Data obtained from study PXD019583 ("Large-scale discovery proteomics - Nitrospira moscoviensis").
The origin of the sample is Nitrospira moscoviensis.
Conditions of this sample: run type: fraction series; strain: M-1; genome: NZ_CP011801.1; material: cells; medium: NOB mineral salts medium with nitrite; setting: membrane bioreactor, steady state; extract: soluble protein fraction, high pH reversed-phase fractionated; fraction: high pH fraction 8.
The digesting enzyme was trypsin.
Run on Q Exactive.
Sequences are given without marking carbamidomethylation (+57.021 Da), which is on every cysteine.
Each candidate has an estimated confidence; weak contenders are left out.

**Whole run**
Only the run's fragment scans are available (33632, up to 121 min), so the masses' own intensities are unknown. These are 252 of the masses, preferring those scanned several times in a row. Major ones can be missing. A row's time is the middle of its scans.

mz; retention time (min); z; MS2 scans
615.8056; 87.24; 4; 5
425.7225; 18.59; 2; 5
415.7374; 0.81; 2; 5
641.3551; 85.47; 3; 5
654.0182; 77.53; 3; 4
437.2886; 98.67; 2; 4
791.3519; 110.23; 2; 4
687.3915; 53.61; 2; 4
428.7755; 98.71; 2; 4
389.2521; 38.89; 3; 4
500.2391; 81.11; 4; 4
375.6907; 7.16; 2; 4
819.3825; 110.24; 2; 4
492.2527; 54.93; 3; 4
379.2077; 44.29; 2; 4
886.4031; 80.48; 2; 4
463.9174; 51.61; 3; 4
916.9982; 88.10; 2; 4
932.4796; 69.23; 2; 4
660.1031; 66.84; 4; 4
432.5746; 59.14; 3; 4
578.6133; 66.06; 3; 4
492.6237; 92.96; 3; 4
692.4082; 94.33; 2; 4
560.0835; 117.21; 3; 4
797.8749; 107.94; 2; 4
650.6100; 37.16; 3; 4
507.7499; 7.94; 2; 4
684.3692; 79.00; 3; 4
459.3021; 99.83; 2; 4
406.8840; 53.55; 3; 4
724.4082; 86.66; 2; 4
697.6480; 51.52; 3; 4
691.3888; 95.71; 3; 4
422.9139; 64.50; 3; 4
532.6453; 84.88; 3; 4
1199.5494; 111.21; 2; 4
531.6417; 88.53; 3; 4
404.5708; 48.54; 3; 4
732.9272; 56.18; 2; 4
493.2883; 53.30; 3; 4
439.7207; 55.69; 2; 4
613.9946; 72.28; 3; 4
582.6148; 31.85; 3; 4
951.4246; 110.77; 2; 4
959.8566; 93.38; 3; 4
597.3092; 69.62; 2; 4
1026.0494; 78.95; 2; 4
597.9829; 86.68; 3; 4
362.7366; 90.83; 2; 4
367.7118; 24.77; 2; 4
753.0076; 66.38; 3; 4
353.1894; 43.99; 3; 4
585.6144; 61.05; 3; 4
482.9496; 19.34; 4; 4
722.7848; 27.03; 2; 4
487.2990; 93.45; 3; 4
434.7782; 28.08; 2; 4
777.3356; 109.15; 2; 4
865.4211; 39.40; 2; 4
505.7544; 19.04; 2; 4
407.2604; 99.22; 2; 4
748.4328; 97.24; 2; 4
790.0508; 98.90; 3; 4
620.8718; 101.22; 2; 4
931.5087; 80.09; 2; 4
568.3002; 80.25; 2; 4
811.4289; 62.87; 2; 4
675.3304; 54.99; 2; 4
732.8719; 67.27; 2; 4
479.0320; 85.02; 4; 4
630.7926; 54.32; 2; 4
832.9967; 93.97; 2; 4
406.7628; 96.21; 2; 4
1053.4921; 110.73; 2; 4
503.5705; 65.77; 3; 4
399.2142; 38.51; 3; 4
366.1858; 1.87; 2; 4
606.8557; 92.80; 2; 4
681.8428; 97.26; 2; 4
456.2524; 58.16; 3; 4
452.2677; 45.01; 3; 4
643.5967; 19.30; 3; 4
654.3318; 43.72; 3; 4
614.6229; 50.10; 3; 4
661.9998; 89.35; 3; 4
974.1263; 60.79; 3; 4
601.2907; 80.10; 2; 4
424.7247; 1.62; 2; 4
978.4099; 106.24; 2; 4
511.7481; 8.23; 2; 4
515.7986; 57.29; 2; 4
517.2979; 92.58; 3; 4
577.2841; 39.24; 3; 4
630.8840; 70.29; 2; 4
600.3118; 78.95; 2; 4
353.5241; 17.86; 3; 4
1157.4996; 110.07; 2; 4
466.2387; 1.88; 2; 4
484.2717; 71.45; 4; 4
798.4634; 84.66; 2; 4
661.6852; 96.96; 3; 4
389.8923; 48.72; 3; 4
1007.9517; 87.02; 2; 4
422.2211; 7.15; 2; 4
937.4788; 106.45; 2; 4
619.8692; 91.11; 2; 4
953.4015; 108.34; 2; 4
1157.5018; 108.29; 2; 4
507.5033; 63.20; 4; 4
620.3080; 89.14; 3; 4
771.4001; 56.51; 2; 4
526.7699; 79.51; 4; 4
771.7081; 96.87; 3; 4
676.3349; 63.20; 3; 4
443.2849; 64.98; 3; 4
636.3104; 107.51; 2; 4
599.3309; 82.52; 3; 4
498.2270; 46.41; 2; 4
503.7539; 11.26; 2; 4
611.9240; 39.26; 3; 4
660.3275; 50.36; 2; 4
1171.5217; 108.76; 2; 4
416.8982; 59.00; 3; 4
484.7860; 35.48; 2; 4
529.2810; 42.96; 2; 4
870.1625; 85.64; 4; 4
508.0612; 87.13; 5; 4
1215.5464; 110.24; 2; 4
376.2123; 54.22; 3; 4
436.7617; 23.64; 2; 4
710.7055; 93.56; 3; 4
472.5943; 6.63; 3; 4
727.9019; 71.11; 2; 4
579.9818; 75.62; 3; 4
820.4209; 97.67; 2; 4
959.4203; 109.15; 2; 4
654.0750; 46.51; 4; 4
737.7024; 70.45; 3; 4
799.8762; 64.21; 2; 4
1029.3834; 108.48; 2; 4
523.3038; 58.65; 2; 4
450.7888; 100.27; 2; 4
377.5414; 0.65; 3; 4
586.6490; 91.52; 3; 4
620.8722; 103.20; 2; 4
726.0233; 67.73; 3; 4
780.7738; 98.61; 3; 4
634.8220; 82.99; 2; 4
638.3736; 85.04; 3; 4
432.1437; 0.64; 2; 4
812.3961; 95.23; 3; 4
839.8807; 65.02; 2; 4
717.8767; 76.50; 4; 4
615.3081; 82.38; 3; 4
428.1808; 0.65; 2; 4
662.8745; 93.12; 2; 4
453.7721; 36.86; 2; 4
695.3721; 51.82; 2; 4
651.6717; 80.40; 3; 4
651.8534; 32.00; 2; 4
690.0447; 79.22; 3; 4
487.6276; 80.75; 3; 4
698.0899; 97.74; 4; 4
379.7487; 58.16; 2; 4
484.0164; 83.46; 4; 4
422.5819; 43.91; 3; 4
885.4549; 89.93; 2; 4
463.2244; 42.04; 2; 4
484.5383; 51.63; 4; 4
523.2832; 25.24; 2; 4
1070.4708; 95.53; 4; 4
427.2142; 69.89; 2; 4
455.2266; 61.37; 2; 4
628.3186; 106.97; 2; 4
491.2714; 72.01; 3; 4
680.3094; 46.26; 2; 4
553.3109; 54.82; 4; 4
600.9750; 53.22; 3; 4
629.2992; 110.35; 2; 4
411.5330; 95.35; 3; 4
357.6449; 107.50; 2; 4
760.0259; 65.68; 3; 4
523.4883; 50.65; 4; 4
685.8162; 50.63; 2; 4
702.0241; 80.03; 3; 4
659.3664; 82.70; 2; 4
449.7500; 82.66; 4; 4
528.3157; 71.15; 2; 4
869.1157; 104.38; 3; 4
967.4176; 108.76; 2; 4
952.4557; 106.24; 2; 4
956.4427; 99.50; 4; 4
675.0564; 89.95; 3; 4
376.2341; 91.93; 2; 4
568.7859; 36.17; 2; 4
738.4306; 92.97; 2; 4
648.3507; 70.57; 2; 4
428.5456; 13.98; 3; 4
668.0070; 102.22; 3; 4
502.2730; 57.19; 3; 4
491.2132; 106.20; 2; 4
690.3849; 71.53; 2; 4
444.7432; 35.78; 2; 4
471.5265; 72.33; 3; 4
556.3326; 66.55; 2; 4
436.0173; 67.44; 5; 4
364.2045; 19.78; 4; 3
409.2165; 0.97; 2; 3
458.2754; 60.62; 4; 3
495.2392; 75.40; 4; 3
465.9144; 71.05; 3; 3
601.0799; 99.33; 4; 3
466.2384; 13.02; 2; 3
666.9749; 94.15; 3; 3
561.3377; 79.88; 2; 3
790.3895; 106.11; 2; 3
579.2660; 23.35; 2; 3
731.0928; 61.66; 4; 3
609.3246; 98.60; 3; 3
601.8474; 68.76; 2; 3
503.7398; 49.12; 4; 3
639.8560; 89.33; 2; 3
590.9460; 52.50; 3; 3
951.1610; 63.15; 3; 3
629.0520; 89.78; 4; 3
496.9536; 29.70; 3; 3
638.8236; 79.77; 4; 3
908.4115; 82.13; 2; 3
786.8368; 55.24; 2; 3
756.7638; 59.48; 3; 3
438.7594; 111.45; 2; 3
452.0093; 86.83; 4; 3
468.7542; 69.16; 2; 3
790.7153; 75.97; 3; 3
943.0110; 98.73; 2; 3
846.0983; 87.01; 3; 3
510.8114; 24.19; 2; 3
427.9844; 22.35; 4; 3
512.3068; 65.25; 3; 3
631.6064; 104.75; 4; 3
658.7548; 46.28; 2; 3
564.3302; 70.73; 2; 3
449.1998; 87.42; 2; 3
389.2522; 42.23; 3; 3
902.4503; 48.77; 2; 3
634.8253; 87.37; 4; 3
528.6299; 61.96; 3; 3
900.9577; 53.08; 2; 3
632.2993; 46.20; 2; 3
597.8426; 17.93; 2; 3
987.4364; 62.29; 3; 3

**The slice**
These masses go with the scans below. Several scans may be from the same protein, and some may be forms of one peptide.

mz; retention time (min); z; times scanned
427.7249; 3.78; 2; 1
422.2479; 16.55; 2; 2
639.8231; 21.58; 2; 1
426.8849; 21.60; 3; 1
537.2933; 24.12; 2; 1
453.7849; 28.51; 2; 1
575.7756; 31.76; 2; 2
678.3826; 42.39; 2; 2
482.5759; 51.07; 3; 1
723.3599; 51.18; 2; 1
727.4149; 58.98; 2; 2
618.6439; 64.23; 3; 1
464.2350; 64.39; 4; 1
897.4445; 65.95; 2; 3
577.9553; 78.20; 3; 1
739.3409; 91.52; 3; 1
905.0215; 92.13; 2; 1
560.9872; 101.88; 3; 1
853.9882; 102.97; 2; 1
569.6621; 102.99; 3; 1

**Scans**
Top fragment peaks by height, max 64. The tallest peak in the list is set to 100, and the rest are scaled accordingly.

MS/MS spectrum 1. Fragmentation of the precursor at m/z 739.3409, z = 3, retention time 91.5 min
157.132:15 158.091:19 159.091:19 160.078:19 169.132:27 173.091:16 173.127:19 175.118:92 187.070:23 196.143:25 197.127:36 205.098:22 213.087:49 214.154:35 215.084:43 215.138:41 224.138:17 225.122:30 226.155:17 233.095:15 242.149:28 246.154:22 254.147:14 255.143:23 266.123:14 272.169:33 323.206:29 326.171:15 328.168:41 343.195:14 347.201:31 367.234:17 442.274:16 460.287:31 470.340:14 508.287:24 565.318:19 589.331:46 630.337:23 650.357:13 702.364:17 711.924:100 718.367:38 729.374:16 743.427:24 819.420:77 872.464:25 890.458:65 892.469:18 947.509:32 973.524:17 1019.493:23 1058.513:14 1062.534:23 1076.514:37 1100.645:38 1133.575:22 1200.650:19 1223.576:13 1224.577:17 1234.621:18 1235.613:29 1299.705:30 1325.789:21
Annotated peaks:
y1 +R 175.118
y2 +A 246.154
y3 +T 347.201
y4 +L 460.287
y5 +E 589.331
y6 +E 718.367
y7 +T 819.420
y8 +A 890.458
y9 +E 1019.493
y10 +G 1076.514
y11 +F 1223.576
b2 +MT 233.095
y1-NH3 158.091
y4-H2O 442.274
y10-H2O 1058.513
b2-H2O 215.084
b3-H2O 328.168
a2 205.098
y11 13C 1224.577
Proposed peptides:
* MTLFSSNPDFGEATEELTAR - 0.99

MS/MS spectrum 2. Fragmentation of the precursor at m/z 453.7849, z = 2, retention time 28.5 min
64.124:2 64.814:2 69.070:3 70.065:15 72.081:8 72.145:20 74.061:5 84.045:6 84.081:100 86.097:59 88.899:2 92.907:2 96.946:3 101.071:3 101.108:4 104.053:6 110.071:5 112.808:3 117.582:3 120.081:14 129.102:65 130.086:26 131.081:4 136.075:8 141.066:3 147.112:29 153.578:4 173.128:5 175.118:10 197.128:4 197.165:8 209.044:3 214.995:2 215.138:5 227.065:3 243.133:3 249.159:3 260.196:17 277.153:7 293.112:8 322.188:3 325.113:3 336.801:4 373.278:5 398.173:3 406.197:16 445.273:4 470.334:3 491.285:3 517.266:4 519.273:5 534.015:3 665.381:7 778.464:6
Annotated peaks:
y1 +K 147.112
y2 +I 260.196
y3 +I 373.278
y5 +YE 665.381
y6 +L 778.464
y1-H2O 129.102
y1-NH3 130.086
b4-NH3 517.266
a1 101.108
prec-NH3(2+) 445.273
int LYE 406.197
Imm-E-H2O 84.045
Imm-K-NH3 84.081
Imm-L/I 86.097
Imm-Y 136.075
Proposed peptides:
* KLYEIIK - 0.99

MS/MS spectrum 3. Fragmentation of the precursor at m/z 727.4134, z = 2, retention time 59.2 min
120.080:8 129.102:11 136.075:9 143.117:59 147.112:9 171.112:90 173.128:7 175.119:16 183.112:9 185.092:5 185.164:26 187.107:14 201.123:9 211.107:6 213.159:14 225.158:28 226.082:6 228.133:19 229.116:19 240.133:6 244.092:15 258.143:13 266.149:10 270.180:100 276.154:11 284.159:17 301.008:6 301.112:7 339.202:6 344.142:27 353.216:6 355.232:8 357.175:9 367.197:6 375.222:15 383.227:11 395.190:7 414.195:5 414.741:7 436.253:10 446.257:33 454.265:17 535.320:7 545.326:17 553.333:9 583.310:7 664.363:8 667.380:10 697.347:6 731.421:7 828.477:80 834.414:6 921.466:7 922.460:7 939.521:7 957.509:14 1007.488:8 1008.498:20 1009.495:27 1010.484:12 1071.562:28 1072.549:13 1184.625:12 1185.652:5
Annotated peaks:
y1 +K 147.112
y2 +E 276.154
y3 +V 375.222
y4 +A 446.257
y5 +V 545.326
y7 +SV 731.421
y8 +P 828.477
y8(2+) 414.741
y10 +NE 1071.562
b2 +GI 171.112
b3 +V 270.180
y1-H2O 129.102
y2-H2O 258.143
a2 143.117
int PS 185.092
int IV-CO 185.164
int SV 187.107
int VE-CO 201.123
int VE-H2O 211.107
int IV 213.159
int NE-H2O 226.082
int LN 228.133
int VE 229.116
int NE 244.092
int PSV-H2O 266.149
int PSV 284.159
int LNE 357.175
int PSVV 383.227
int PSVVA 454.265
int PSVVAV 553.333
Proposed peptides:
* GIVLNEPSVVAVEK - 0.99

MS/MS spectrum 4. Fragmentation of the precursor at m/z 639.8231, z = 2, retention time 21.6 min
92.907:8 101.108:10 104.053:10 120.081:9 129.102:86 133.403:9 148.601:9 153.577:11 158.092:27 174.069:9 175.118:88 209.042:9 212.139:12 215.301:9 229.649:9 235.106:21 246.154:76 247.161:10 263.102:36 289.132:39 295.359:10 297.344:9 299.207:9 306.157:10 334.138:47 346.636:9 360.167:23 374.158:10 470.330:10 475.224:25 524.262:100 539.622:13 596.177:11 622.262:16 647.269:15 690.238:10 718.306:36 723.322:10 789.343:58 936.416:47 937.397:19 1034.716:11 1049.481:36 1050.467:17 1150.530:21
Annotated peaks:
y1 +R 175.118
y2 +A 246.154
y4 +ND 475.224
y6 +GD 647.269
y7 +A 718.306
y8 +A 789.343
y9 +F 936.416
y10 +L 1049.481
y11 +T 1150.530
y1-NH3 158.092
b2-H2O 212.139
a1 101.108
Imm-F 120.081
Proposed peptides:
* KTLFAAGDNDAR - 0.99

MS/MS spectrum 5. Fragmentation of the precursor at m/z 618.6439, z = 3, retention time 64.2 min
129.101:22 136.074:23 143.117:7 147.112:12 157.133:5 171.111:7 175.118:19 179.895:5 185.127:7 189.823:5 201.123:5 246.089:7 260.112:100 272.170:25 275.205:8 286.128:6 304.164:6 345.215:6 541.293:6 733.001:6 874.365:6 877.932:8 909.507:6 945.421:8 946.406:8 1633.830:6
Annotated peaks:
y1 +K 147.112
y2 +K 275.205
y7 909.507
y15(2+) 877.932
b2 +VA 171.111
b8 874.365
y1-H2O 129.101
a2 143.117
Imm-Y 136.074
Proposed peptides:
* VAGDRMDEAIMNYIKK - 0.90

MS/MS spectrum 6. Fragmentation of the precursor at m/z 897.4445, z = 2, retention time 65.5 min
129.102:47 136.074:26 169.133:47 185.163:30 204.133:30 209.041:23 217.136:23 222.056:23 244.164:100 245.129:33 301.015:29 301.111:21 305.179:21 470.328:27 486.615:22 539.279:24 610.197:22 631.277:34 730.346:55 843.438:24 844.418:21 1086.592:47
Annotated peaks:
y2 +PK 244.164
y9 1086.592
b2 +LM 245.129
y1-H2O 129.102
a2 217.136
int PNYQQV 730.346
Imm-Y 136.074
Proposed peptides:
* LMEGNYPNYQQVIPK - 0.60
* none of these - 0.40

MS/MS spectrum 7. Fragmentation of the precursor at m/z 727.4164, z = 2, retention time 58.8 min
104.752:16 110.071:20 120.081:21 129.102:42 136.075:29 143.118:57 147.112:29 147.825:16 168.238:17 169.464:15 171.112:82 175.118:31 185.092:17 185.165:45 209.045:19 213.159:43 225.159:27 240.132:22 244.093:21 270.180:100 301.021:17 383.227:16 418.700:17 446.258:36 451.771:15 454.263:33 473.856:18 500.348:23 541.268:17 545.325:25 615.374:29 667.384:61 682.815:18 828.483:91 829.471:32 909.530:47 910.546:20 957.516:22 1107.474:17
The same precursor as scan 3 and at about the same time. Shared peaks include scan 3's b2, b3, y1, y4, y5 and y8.
Annotated peaks:
y1 +K 147.112
y4 +AVE 446.258
y5 +V 545.325
y8 +PSV 828.483
y9 +E 957.516
b2 +GI 171.112
b3 +V 270.180
y1-H2O 129.102
a2 143.118
int PSVV 383.227
int PSVVA 454.263
Proposed peptides:
* GIVLNEPSVVAVEK - 0.99

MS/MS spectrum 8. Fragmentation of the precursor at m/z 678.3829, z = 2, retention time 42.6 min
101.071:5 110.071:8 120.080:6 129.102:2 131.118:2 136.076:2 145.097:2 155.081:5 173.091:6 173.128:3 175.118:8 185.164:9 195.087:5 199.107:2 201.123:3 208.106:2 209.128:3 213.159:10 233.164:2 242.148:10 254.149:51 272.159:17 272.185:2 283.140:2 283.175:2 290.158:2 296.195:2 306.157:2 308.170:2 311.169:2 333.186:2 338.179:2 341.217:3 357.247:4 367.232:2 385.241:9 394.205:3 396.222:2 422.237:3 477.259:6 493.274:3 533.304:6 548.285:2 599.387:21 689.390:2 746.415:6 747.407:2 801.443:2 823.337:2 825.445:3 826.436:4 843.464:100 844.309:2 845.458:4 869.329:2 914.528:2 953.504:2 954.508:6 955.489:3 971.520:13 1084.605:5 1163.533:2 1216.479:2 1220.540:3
Annotated peaks:
y1 +R 175.118
y3 +SA 333.186
y5 +TV 533.304
y7 +GV 689.390
y8 +G 746.415
y9 +P 843.464
y9(2+) 422.237
y10 +Q 971.520
y11 +L 1084.605
b2 +AT 173.091
b3 +V 272.159
b4 +L 385.241
y9-H2O 825.445
y9-NH3 826.436
y10-H2O 953.504
y10-H2O(2+) 477.259
b2-H2O 155.081
b3-H2O 254.149
b4-H2O 367.232
a2 145.097
a4 357.247
int TV-CO 173.128
int VL-CO 185.164
int TV 201.123
int VL 213.159
int LQ 242.148
int QPG 283.140
int PGGV 311.169
int VLQ 341.217
int LQPG 396.222
Imm-Q 101.071
Proposed peptides:
* ATVLQPGGVTVSAR - 0.99

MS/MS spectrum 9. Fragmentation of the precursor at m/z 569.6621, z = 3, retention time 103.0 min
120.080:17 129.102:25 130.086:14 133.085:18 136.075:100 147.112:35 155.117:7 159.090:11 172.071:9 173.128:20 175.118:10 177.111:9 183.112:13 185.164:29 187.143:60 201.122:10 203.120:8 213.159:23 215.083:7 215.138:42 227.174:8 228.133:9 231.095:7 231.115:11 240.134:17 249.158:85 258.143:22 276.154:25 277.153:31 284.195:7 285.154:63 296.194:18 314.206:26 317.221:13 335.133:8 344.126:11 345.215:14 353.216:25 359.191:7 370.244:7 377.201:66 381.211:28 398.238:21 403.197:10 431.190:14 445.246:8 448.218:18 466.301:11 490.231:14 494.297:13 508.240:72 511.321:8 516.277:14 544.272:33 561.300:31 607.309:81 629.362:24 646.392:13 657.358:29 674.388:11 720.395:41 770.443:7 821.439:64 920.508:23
Annotated peaks:
y1 +K 147.112
y2 +E 276.154
y3 +T 377.201
y4 +M 508.240
y5 +V 607.309
y6 +L 720.395
y7 +T 821.439
y8 +V 920.508
b2 +YI 277.153
b5 +LNG 561.300
b6 +L 674.388
y1-H2O 129.102
y1-NH3 130.086
y2-H2O 258.143
y3-H2O 359.191
y4-H2O 490.231
b5-NH3 544.272
b6-NH3 657.358
b7-NH3 770.443
a2 249.158
a6 646.392
int NG 172.071
int VT-CO 173.128
int VT-H2O 183.112
int LV-CO 185.164
int TL-CO 187.143
int VT 201.122
int VM-CO 203.120
int LV 213.159
int TL 215.138
int IL 227.174
int LN 228.133
int TE 231.095
int VM 231.115
int GLL 284.195
int LNG 285.154
int LVT-H2O 296.194
int LVT 314.206
int ILNG 398.238
int TLVM 445.246
Imm-Y 136.075
Proposed peptides:
* YILNGLLVTLVMTEK - 0.99

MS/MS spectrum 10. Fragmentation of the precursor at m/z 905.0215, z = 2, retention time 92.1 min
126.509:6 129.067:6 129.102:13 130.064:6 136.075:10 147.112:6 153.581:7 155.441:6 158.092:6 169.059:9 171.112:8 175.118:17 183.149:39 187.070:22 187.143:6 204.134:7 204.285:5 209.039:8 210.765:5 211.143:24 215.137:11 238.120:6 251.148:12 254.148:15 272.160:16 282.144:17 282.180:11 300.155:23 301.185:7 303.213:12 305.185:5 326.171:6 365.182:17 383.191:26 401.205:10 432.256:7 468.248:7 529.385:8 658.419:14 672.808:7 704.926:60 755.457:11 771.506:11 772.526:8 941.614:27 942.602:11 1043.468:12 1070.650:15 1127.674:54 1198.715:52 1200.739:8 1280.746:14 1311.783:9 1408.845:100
Annotated peaks:
y1 +K 147.112
y2 +R 303.213
y4 +LI 529.385
y5 +E 658.419
y6 +L 771.506
y8 +GL 941.614
y9 +E 1070.650
y10 +G 1127.674
y11 +A 1198.715
y12 +L 1311.783
y13 +P 1408.845
y13(2+) 704.926
y14(2+) +T 755.457
b2 +EG 187.070
b3 +L 300.155
b4 +T 401.205
y1-H2O 129.102
b2-H2O 169.059
b3-H2O 282.144
b4-H2O 383.191
a3 272.160
int AG 129.067
int GL 171.112
int PL-CO 183.149
int LT-CO 187.143
int PL 211.143
int LT 215.137
int PLA 282.180
Proposed peptides:
* EGLTPLAGEGLLELIRK - 0.99

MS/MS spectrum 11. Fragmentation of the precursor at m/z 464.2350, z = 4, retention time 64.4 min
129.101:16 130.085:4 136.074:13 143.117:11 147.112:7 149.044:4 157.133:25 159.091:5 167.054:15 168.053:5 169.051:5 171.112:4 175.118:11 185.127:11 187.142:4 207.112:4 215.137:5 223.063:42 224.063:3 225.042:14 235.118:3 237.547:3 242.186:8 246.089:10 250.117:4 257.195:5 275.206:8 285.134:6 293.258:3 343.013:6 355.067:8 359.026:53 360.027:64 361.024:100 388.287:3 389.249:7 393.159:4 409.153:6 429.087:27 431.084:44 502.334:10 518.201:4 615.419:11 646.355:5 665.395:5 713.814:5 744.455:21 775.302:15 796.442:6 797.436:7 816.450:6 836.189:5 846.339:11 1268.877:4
The same neutral mass as scan 5, at another charge and at about the same time. Recurring here: scan 5's b2, y1 and y2.
Annotated peaks:
y1 +K 147.112
y2 +K 275.206
y3 +I 388.287
y5 +NY 665.395
y6 +M 796.442
b2 +VA 171.112
y1-H2O 129.101
y1-NH3 130.085
y2-H2O 257.195
a2 143.117
Imm-Y 136.074
Proposed peptides:
* VAGDRMDEAIMNYIKK - 0.90

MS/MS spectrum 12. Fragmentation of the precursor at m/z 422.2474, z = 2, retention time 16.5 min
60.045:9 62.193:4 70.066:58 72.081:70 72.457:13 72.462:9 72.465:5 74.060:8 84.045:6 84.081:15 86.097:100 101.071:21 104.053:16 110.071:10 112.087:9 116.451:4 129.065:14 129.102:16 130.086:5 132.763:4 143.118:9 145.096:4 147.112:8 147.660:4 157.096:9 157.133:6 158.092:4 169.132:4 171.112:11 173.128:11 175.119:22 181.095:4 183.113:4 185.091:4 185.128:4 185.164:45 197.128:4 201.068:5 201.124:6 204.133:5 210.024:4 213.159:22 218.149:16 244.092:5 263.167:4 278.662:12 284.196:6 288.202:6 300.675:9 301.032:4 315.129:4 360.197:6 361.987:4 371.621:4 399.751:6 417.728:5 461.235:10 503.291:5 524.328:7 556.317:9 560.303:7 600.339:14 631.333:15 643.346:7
Annotated peaks:
y1 +K 147.112
y2 +A 218.149
y5 +GAD 461.235
y6 +V 560.303
y7 +A 631.333
b2 +VL 213.159
b3 +A 284.196
y1-H2O 129.102
y1-NH3 130.086
y2-NH3 201.124
a2 185.164
int GA-CO 101.071
int GA 129.065
int AV-CO 143.118
int VG 157.096
int LA-CO 157.133
int AV 171.112
int LA 185.128
int GAD 244.092
int GADA 315.129
Imm-V 72.081
Imm-K-NH3 84.081
Imm-L/I 86.097
Proposed peptides:
* VLAVGADAK - 0.98

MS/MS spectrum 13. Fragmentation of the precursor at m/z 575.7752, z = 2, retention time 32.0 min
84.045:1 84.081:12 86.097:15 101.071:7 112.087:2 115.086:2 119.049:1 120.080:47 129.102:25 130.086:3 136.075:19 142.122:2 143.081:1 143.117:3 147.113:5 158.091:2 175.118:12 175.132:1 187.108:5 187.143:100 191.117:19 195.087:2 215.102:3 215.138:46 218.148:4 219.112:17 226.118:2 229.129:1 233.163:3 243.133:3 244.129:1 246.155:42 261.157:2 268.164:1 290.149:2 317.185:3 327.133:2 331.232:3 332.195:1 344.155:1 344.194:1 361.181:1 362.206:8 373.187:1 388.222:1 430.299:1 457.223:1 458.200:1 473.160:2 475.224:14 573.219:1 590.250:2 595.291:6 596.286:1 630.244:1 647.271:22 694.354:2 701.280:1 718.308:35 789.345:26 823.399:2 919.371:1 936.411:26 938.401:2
Compared with scan 4, this peptide measures about 128.10 Da lighter. The peaks in common include that scan's y1, y2, y4, y6, y7, y8 and y9.
Annotated peaks:
y1 +R 175.118
y2 +A 246.155
y3 +D 361.181
y4 +N 475.224
y5 +D 590.250
y6 +G 647.271
y7 +A 718.308
y8 +A 789.345
y9 +F 936.411
b2 +TL 215.138
b3 +F 362.206
y1-NH3 158.091
y2-NH3 229.129
y3-NH3 344.155
y4-NH3 458.200
y5-NH3 573.219
y6-NH3 630.244
y7-NH3 701.280
b3-H2O 344.194
a2 187.143
int AA-CO 115.086
int AA 143.081
int FA-CO 191.117
int FA 219.112
int LF-CO 233.163
int LF 261.157
int FAA 290.149
int LFA 332.195
Imm-L/I 86.097
Imm-R-NH3 112.087
Imm-F 120.080
Proposed peptides:
* TLFAAGDNDAR - 0.99

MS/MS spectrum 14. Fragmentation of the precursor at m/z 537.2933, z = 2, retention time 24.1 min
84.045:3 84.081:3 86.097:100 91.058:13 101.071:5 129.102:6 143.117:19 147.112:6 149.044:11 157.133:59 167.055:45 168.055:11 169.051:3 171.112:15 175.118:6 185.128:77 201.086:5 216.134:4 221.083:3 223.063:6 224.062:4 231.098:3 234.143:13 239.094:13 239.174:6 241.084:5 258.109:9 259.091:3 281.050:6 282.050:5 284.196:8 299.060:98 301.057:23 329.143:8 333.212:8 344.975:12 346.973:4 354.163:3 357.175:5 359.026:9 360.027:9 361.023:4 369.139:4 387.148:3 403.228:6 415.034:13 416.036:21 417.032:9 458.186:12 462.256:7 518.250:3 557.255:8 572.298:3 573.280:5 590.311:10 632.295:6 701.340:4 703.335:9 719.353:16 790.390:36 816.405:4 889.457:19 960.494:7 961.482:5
Annotated peaks:
y1 +K 147.112
y2 +S 234.143
y3 +V 333.212
y4 +E 462.256
y5 +Q 590.311
y6 +E 719.353
y7 +A 790.390
y8 +V 889.457
y9 +A 960.494
b2 +LA 185.128
b3 +V 284.196
y1-H2O 129.102
y2-H2O 216.134
y5-H2O 572.298
y5-NH3 573.280
y6-H2O 701.340
a2 157.133
int AV-CO 143.117
int AV 171.112
int AE 201.086
int EQ 258.109
int AEQ 329.143
int QEV 357.175
int EQE-H2O 369.139
int EQE 387.148
int AEQE 458.186
Imm-E-H2O 84.045
Imm-K-NH3 84.081
Imm-L/I 86.097
Imm-Q 101.071
Proposed peptides:
* LAVAEQEVSK - 0.99

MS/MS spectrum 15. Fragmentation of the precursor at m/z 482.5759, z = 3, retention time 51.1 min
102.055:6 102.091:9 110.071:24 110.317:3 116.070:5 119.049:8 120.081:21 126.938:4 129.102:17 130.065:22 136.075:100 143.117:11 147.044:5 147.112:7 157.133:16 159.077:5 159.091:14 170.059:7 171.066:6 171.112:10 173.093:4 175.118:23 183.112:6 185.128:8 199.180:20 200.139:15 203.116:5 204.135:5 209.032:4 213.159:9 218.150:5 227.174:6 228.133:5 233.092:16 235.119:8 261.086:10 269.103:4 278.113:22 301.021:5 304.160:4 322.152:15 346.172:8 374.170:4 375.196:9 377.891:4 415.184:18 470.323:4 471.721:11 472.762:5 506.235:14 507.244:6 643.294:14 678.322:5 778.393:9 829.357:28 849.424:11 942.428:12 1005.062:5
Annotated peaks:
y1 +R 175.118
y2 +E 304.160
y3 +A 375.196
y4 +M 506.235
y5 +H 643.294
y5(2+) 322.152
y7 +GE 829.357
y7(2+) 415.184
y8 +I 942.428
y8(2+) 471.721
b2 +YN 278.113
b2-NH3 261.086
b3-NH3 374.170
int IG-CO 143.117
int IG 171.112
int LL-CO 199.180
int NL-CO 200.139
int LL 227.174
int NL 228.133
int HM 269.103
Imm-E 102.055
Imm-H 110.071
Imm-Y 136.075
Proposed peptides:
* YNLLIGEHMAER - 0.99

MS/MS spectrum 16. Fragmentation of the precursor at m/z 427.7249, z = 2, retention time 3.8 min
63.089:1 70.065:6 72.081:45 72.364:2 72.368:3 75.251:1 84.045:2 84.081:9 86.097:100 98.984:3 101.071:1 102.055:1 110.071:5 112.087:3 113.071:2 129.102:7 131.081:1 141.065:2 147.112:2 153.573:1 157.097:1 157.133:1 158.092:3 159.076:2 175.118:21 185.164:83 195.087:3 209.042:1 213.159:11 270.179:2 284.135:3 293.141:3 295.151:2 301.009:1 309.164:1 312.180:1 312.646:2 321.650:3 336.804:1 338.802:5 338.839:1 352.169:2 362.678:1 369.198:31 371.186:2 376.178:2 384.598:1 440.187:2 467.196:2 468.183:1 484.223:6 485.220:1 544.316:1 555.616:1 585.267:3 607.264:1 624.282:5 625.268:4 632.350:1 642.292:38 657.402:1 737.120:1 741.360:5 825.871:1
Annotated peaks:
y1 +R 175.118
y2 +H 312.180
y3 +G 369.198
y4 +D 484.223
y5 +T 585.267
y5(2+) 293.141
y6 +G 642.292
y6(2+) 321.650
y7 +V 741.360
y7(2+) 371.186
b2 +LV 213.159
b3 +G 270.179
y1-NH3 158.092
y2-NH3 295.151
y3-NH3 352.169
y4-NH3 467.196
y5-H2O(2+) 284.135
y6-H2O 624.282
y6-NH3 625.268
y6-H2O(2+) 312.646
a2 185.164
int VG-CO 129.102
int GT-CO 131.081
int GT-H2O 141.065
int VG 157.097
int GT 159.076
int GH 195.087
Imm-V 72.081
Imm-L/I 86.097
Imm-H 110.071
Imm-R-NH3 112.087
Proposed peptides:
* LVGTDGHR - 0.99

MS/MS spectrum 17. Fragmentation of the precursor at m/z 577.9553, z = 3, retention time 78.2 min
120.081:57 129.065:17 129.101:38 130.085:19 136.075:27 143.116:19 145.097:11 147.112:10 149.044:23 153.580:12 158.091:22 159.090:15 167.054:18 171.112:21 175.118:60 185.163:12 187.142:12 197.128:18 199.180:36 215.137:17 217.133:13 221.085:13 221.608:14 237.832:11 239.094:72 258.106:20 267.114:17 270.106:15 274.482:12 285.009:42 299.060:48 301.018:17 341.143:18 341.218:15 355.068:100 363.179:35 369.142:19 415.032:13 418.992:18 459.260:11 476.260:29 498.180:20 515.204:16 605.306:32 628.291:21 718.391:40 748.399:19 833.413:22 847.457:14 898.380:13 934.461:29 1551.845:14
Annotated peaks:
y1 +R 175.118
y3 +GM 363.179
y4 +I 476.260
y5 +E 605.306
y6 +L 718.391
y7 +D 833.413
y8 +T 934.461
b2 +QE 258.106
b5 +GAE 515.204
b6 +I 628.291
y1-NH3 158.091
b4-NH3 369.142
b5-NH3 498.180
Proposed peptides:
* QEGAEIVATDLEIGMR - 0.99

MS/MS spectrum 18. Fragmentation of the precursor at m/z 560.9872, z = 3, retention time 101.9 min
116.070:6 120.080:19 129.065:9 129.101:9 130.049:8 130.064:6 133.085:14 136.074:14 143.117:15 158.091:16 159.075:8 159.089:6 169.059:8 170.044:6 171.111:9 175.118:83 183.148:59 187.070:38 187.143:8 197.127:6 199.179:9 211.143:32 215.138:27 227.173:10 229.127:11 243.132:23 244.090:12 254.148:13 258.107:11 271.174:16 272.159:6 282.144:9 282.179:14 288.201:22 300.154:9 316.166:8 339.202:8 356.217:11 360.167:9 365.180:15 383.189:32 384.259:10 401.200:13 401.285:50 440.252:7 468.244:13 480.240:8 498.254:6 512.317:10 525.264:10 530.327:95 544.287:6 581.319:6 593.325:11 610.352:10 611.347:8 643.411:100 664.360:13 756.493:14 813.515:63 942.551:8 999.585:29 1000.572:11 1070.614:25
Compared with scan 10, this peptide measures about 128.09 Da lighter. The peaks in common include scan 10's b2, b3 and b4. Moved by the same mass: scan 10's y2 to 175.118 (y1 here), y4 to 401.285 (y3 here), y5 to 530.327 (y4 here), y6 to 643.411 (y5 here), y8 to 813.515 (y7 here).
Annotated peaks:
y1 +R 175.118
y2 +I 288.201
y3 +L 401.285
y4 +E 530.327
y5 +L 643.411
y6 +L 756.493
y7 +G 813.515
y8 +E 942.551
y9 +G 999.585
y10 +A 1070.614
b2 +EG 187.070
b3 +L 300.154
b4 +T 401.200
b5 +P 498.254
y1-NH3 158.091
y2-NH3 271.174
y3-NH3 384.259
y4-H2O 512.317
b2-H2O 169.059
b3-H2O 282.144
b4-H2O 383.189
b5-H2O 480.240
b6-H2O 593.325
b7-H2O 664.360
a2 159.075
a3 272.159
int AG 129.065
int GL-CO 143.117
int GL 171.111
int PL-CO 183.148
int LT-CO 187.143
int LT-H2O 197.127
int LL-CO 199.179
int PL 211.143
int LT 215.138
int LL 227.173
int LE 243.132
int GEG 244.090
int AGE 258.107
int PLA 282.179
int PLAG 339.202
int LLE 356.217
int PLAGE 468.244
int PLAGEG 525.264
Proposed peptides:
* EGLTPLAGEGLLELIR - 0.99

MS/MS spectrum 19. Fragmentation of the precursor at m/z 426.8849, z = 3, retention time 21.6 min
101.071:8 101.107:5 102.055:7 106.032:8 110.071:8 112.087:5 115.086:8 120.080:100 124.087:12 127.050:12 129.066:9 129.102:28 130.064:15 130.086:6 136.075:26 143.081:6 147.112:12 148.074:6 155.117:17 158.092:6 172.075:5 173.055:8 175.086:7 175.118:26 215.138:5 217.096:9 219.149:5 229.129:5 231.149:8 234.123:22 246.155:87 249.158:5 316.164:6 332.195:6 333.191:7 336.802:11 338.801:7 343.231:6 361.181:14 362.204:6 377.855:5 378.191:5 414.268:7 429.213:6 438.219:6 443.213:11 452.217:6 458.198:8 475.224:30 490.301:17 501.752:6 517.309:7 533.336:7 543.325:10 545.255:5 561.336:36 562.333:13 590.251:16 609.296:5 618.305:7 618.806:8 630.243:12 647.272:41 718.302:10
The same neutral mass as scan 4, in a different charge state and at about the same time. The peaks in common include scan 4's y1, y2, y4, y6 and y7.
Annotated peaks:
y1 +R 175.118
y2 +A 246.155
y3 +D 361.181
y4 +N 475.224
y5 +D 590.251
y6 +G 647.272
y7 +A 718.302
b3 +KTL 343.231
b4 +F 490.301
b5 +A 561.336
y1-NH3 158.092
y2-NH3 229.129
y4-NH3 458.198
y6-NH3 630.243
b5-H2O 543.325
a1 101.107
int AG-CO 101.071
int AA-CO 115.086
int AG 129.066
int AA 143.081
int GD 173.055
int TL 215.138
int LFA 332.195
int TLF 362.204
Imm-R-NH3 112.087
Imm-F 120.080
Proposed peptides:
* KTLFAAGDNDAR - 0.99

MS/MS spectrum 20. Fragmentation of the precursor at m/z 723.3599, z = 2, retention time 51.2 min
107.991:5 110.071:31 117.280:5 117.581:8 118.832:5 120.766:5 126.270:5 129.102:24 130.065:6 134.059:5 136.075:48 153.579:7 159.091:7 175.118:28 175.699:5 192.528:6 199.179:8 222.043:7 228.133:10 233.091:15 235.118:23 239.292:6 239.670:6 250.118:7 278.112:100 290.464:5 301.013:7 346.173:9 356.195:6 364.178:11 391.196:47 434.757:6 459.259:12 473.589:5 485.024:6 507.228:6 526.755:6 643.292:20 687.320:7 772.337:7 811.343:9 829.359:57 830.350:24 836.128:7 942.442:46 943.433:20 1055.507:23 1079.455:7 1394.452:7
The same neutral mass as scan 15, in a different charge state and at about the same time. Recurring here: that scan's b2, y1, y5, y7 and y8.
Annotated peaks:
y1 +R 175.118
y5 643.292
y6 +E 772.337
y7 +G 829.359
y8 +I 942.442
b2 +YN 278.112
b3 +L 391.196
y7-H2O 811.343
a2 250.118
int NL 228.133
Imm-H 110.071
Imm-Y 136.075
Proposed peptides:
* YNLLIGEHMAER - 0.99

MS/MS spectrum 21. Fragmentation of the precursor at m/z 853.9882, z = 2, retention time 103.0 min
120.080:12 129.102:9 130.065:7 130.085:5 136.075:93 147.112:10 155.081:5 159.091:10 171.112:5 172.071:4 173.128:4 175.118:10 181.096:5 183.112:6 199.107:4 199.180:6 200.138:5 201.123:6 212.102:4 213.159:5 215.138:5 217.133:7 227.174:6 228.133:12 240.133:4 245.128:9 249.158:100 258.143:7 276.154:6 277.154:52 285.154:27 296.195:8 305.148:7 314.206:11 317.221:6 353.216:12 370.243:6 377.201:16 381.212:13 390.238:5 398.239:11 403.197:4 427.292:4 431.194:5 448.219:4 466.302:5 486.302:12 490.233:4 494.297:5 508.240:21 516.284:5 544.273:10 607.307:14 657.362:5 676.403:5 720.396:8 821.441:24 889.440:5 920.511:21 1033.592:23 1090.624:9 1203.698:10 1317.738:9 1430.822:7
The same neutral mass as scan 9, at another charge and at about the same time. Shared peaks include that scan's y1, y2, y3, y4, y5, y6, y7 and y8.
Annotated peaks:
y1 +K 147.112
y2 +E 276.154
y3 +T 377.201
y4 +M 508.240
y5 +V 607.307
y6 +L 720.396
y7 +T 821.441
y8 +V 920.511
y9 +L 1033.592
y11 +GL 1203.698
y12 +N 1317.738
y13 +L 1430.822
b2 +YI 277.154
b3 +L 390.238
y1-H2O 129.102
y1-NH3 130.085
y2-H2O 258.143
y4-H2O 490.233
b5-NH3 544.273
b6-NH3 657.362
a2 249.158
int GL 171.112
int NG 172.071
int VT-CO 173.128
int VT-H2O 183.112
int IL-CO 199.180
int LN-CO 200.138
int VT 201.123
int LV 213.159
int TL 215.138
int IL 227.174
int LN 228.133
int LNG 285.154
int LVT-H2O 296.195
int LVT 314.206
int ILNG 398.239
int LLVT 427.292
Imm-Y 136.075
Proposed peptides:
* YILNGLLVTLVMTEK - 0.99

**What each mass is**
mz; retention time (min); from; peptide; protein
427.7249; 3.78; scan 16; LVGTDGHR; dnaN
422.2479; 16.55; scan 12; VLAVGADAK; mreB
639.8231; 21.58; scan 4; KTLFAAGDNDAR; dnaN
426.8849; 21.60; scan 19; KTLFAAGDNDAR; dnaN
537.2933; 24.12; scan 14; LAVAEQEVSK; dnaN
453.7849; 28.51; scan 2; KLYEIIK; dnaN
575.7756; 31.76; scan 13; TLFAAGDNDAR; dnaN
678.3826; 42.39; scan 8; ATVLQPGGVTVSAR; dnaN
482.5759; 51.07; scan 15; YNLLIGEHMAER; mreB
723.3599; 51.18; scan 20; YNLLIGEHMAER; mreB
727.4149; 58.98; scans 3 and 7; GIVLNEPSVVAVEK; mreB
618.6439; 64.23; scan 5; VAGDRMDEAIMNYIKK; mreB
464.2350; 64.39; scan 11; VAGDRMDEAIMNYIKK; mreB
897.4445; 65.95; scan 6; LMEGNYPNYQQVIPK (uncertain); dnaN, if the peptide is right
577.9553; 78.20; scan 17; QEGAEIVATDLEIGMR; dnaN
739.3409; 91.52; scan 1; MTLFSSNPDFGEATEELTAR; dnaN
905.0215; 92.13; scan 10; EGLTPLAGEGLLELIRK; dnaN
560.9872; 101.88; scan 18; EGLTPLAGEGLLELIR; dnaN
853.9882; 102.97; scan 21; YILNGLLVTLVMTEK; dnaN
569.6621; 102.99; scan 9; YILNGLLVTLVMTEK; dnaN

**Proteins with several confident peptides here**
- Scans 1, 2, 4, 8, 9, 10, 13, 14, 16, 17, 18, 19 and 21: 11 peptides of Beta sliding clamp (dnaN, A0A0K2G663). These scans cover residues 39-54, 59-79, 124-166, 172-189 and 299-318 of its 375 residues. Scan 6 may belong here too.
- Scans 3, 5, 7, 11, 12, 15 and 20: 4 peptides of Cell shape-determining protein MreB (mreB, A0A0K2G8L5). These scans cover residues 32-45, 50-58, 186-201 and 203-214 of its 349 residues.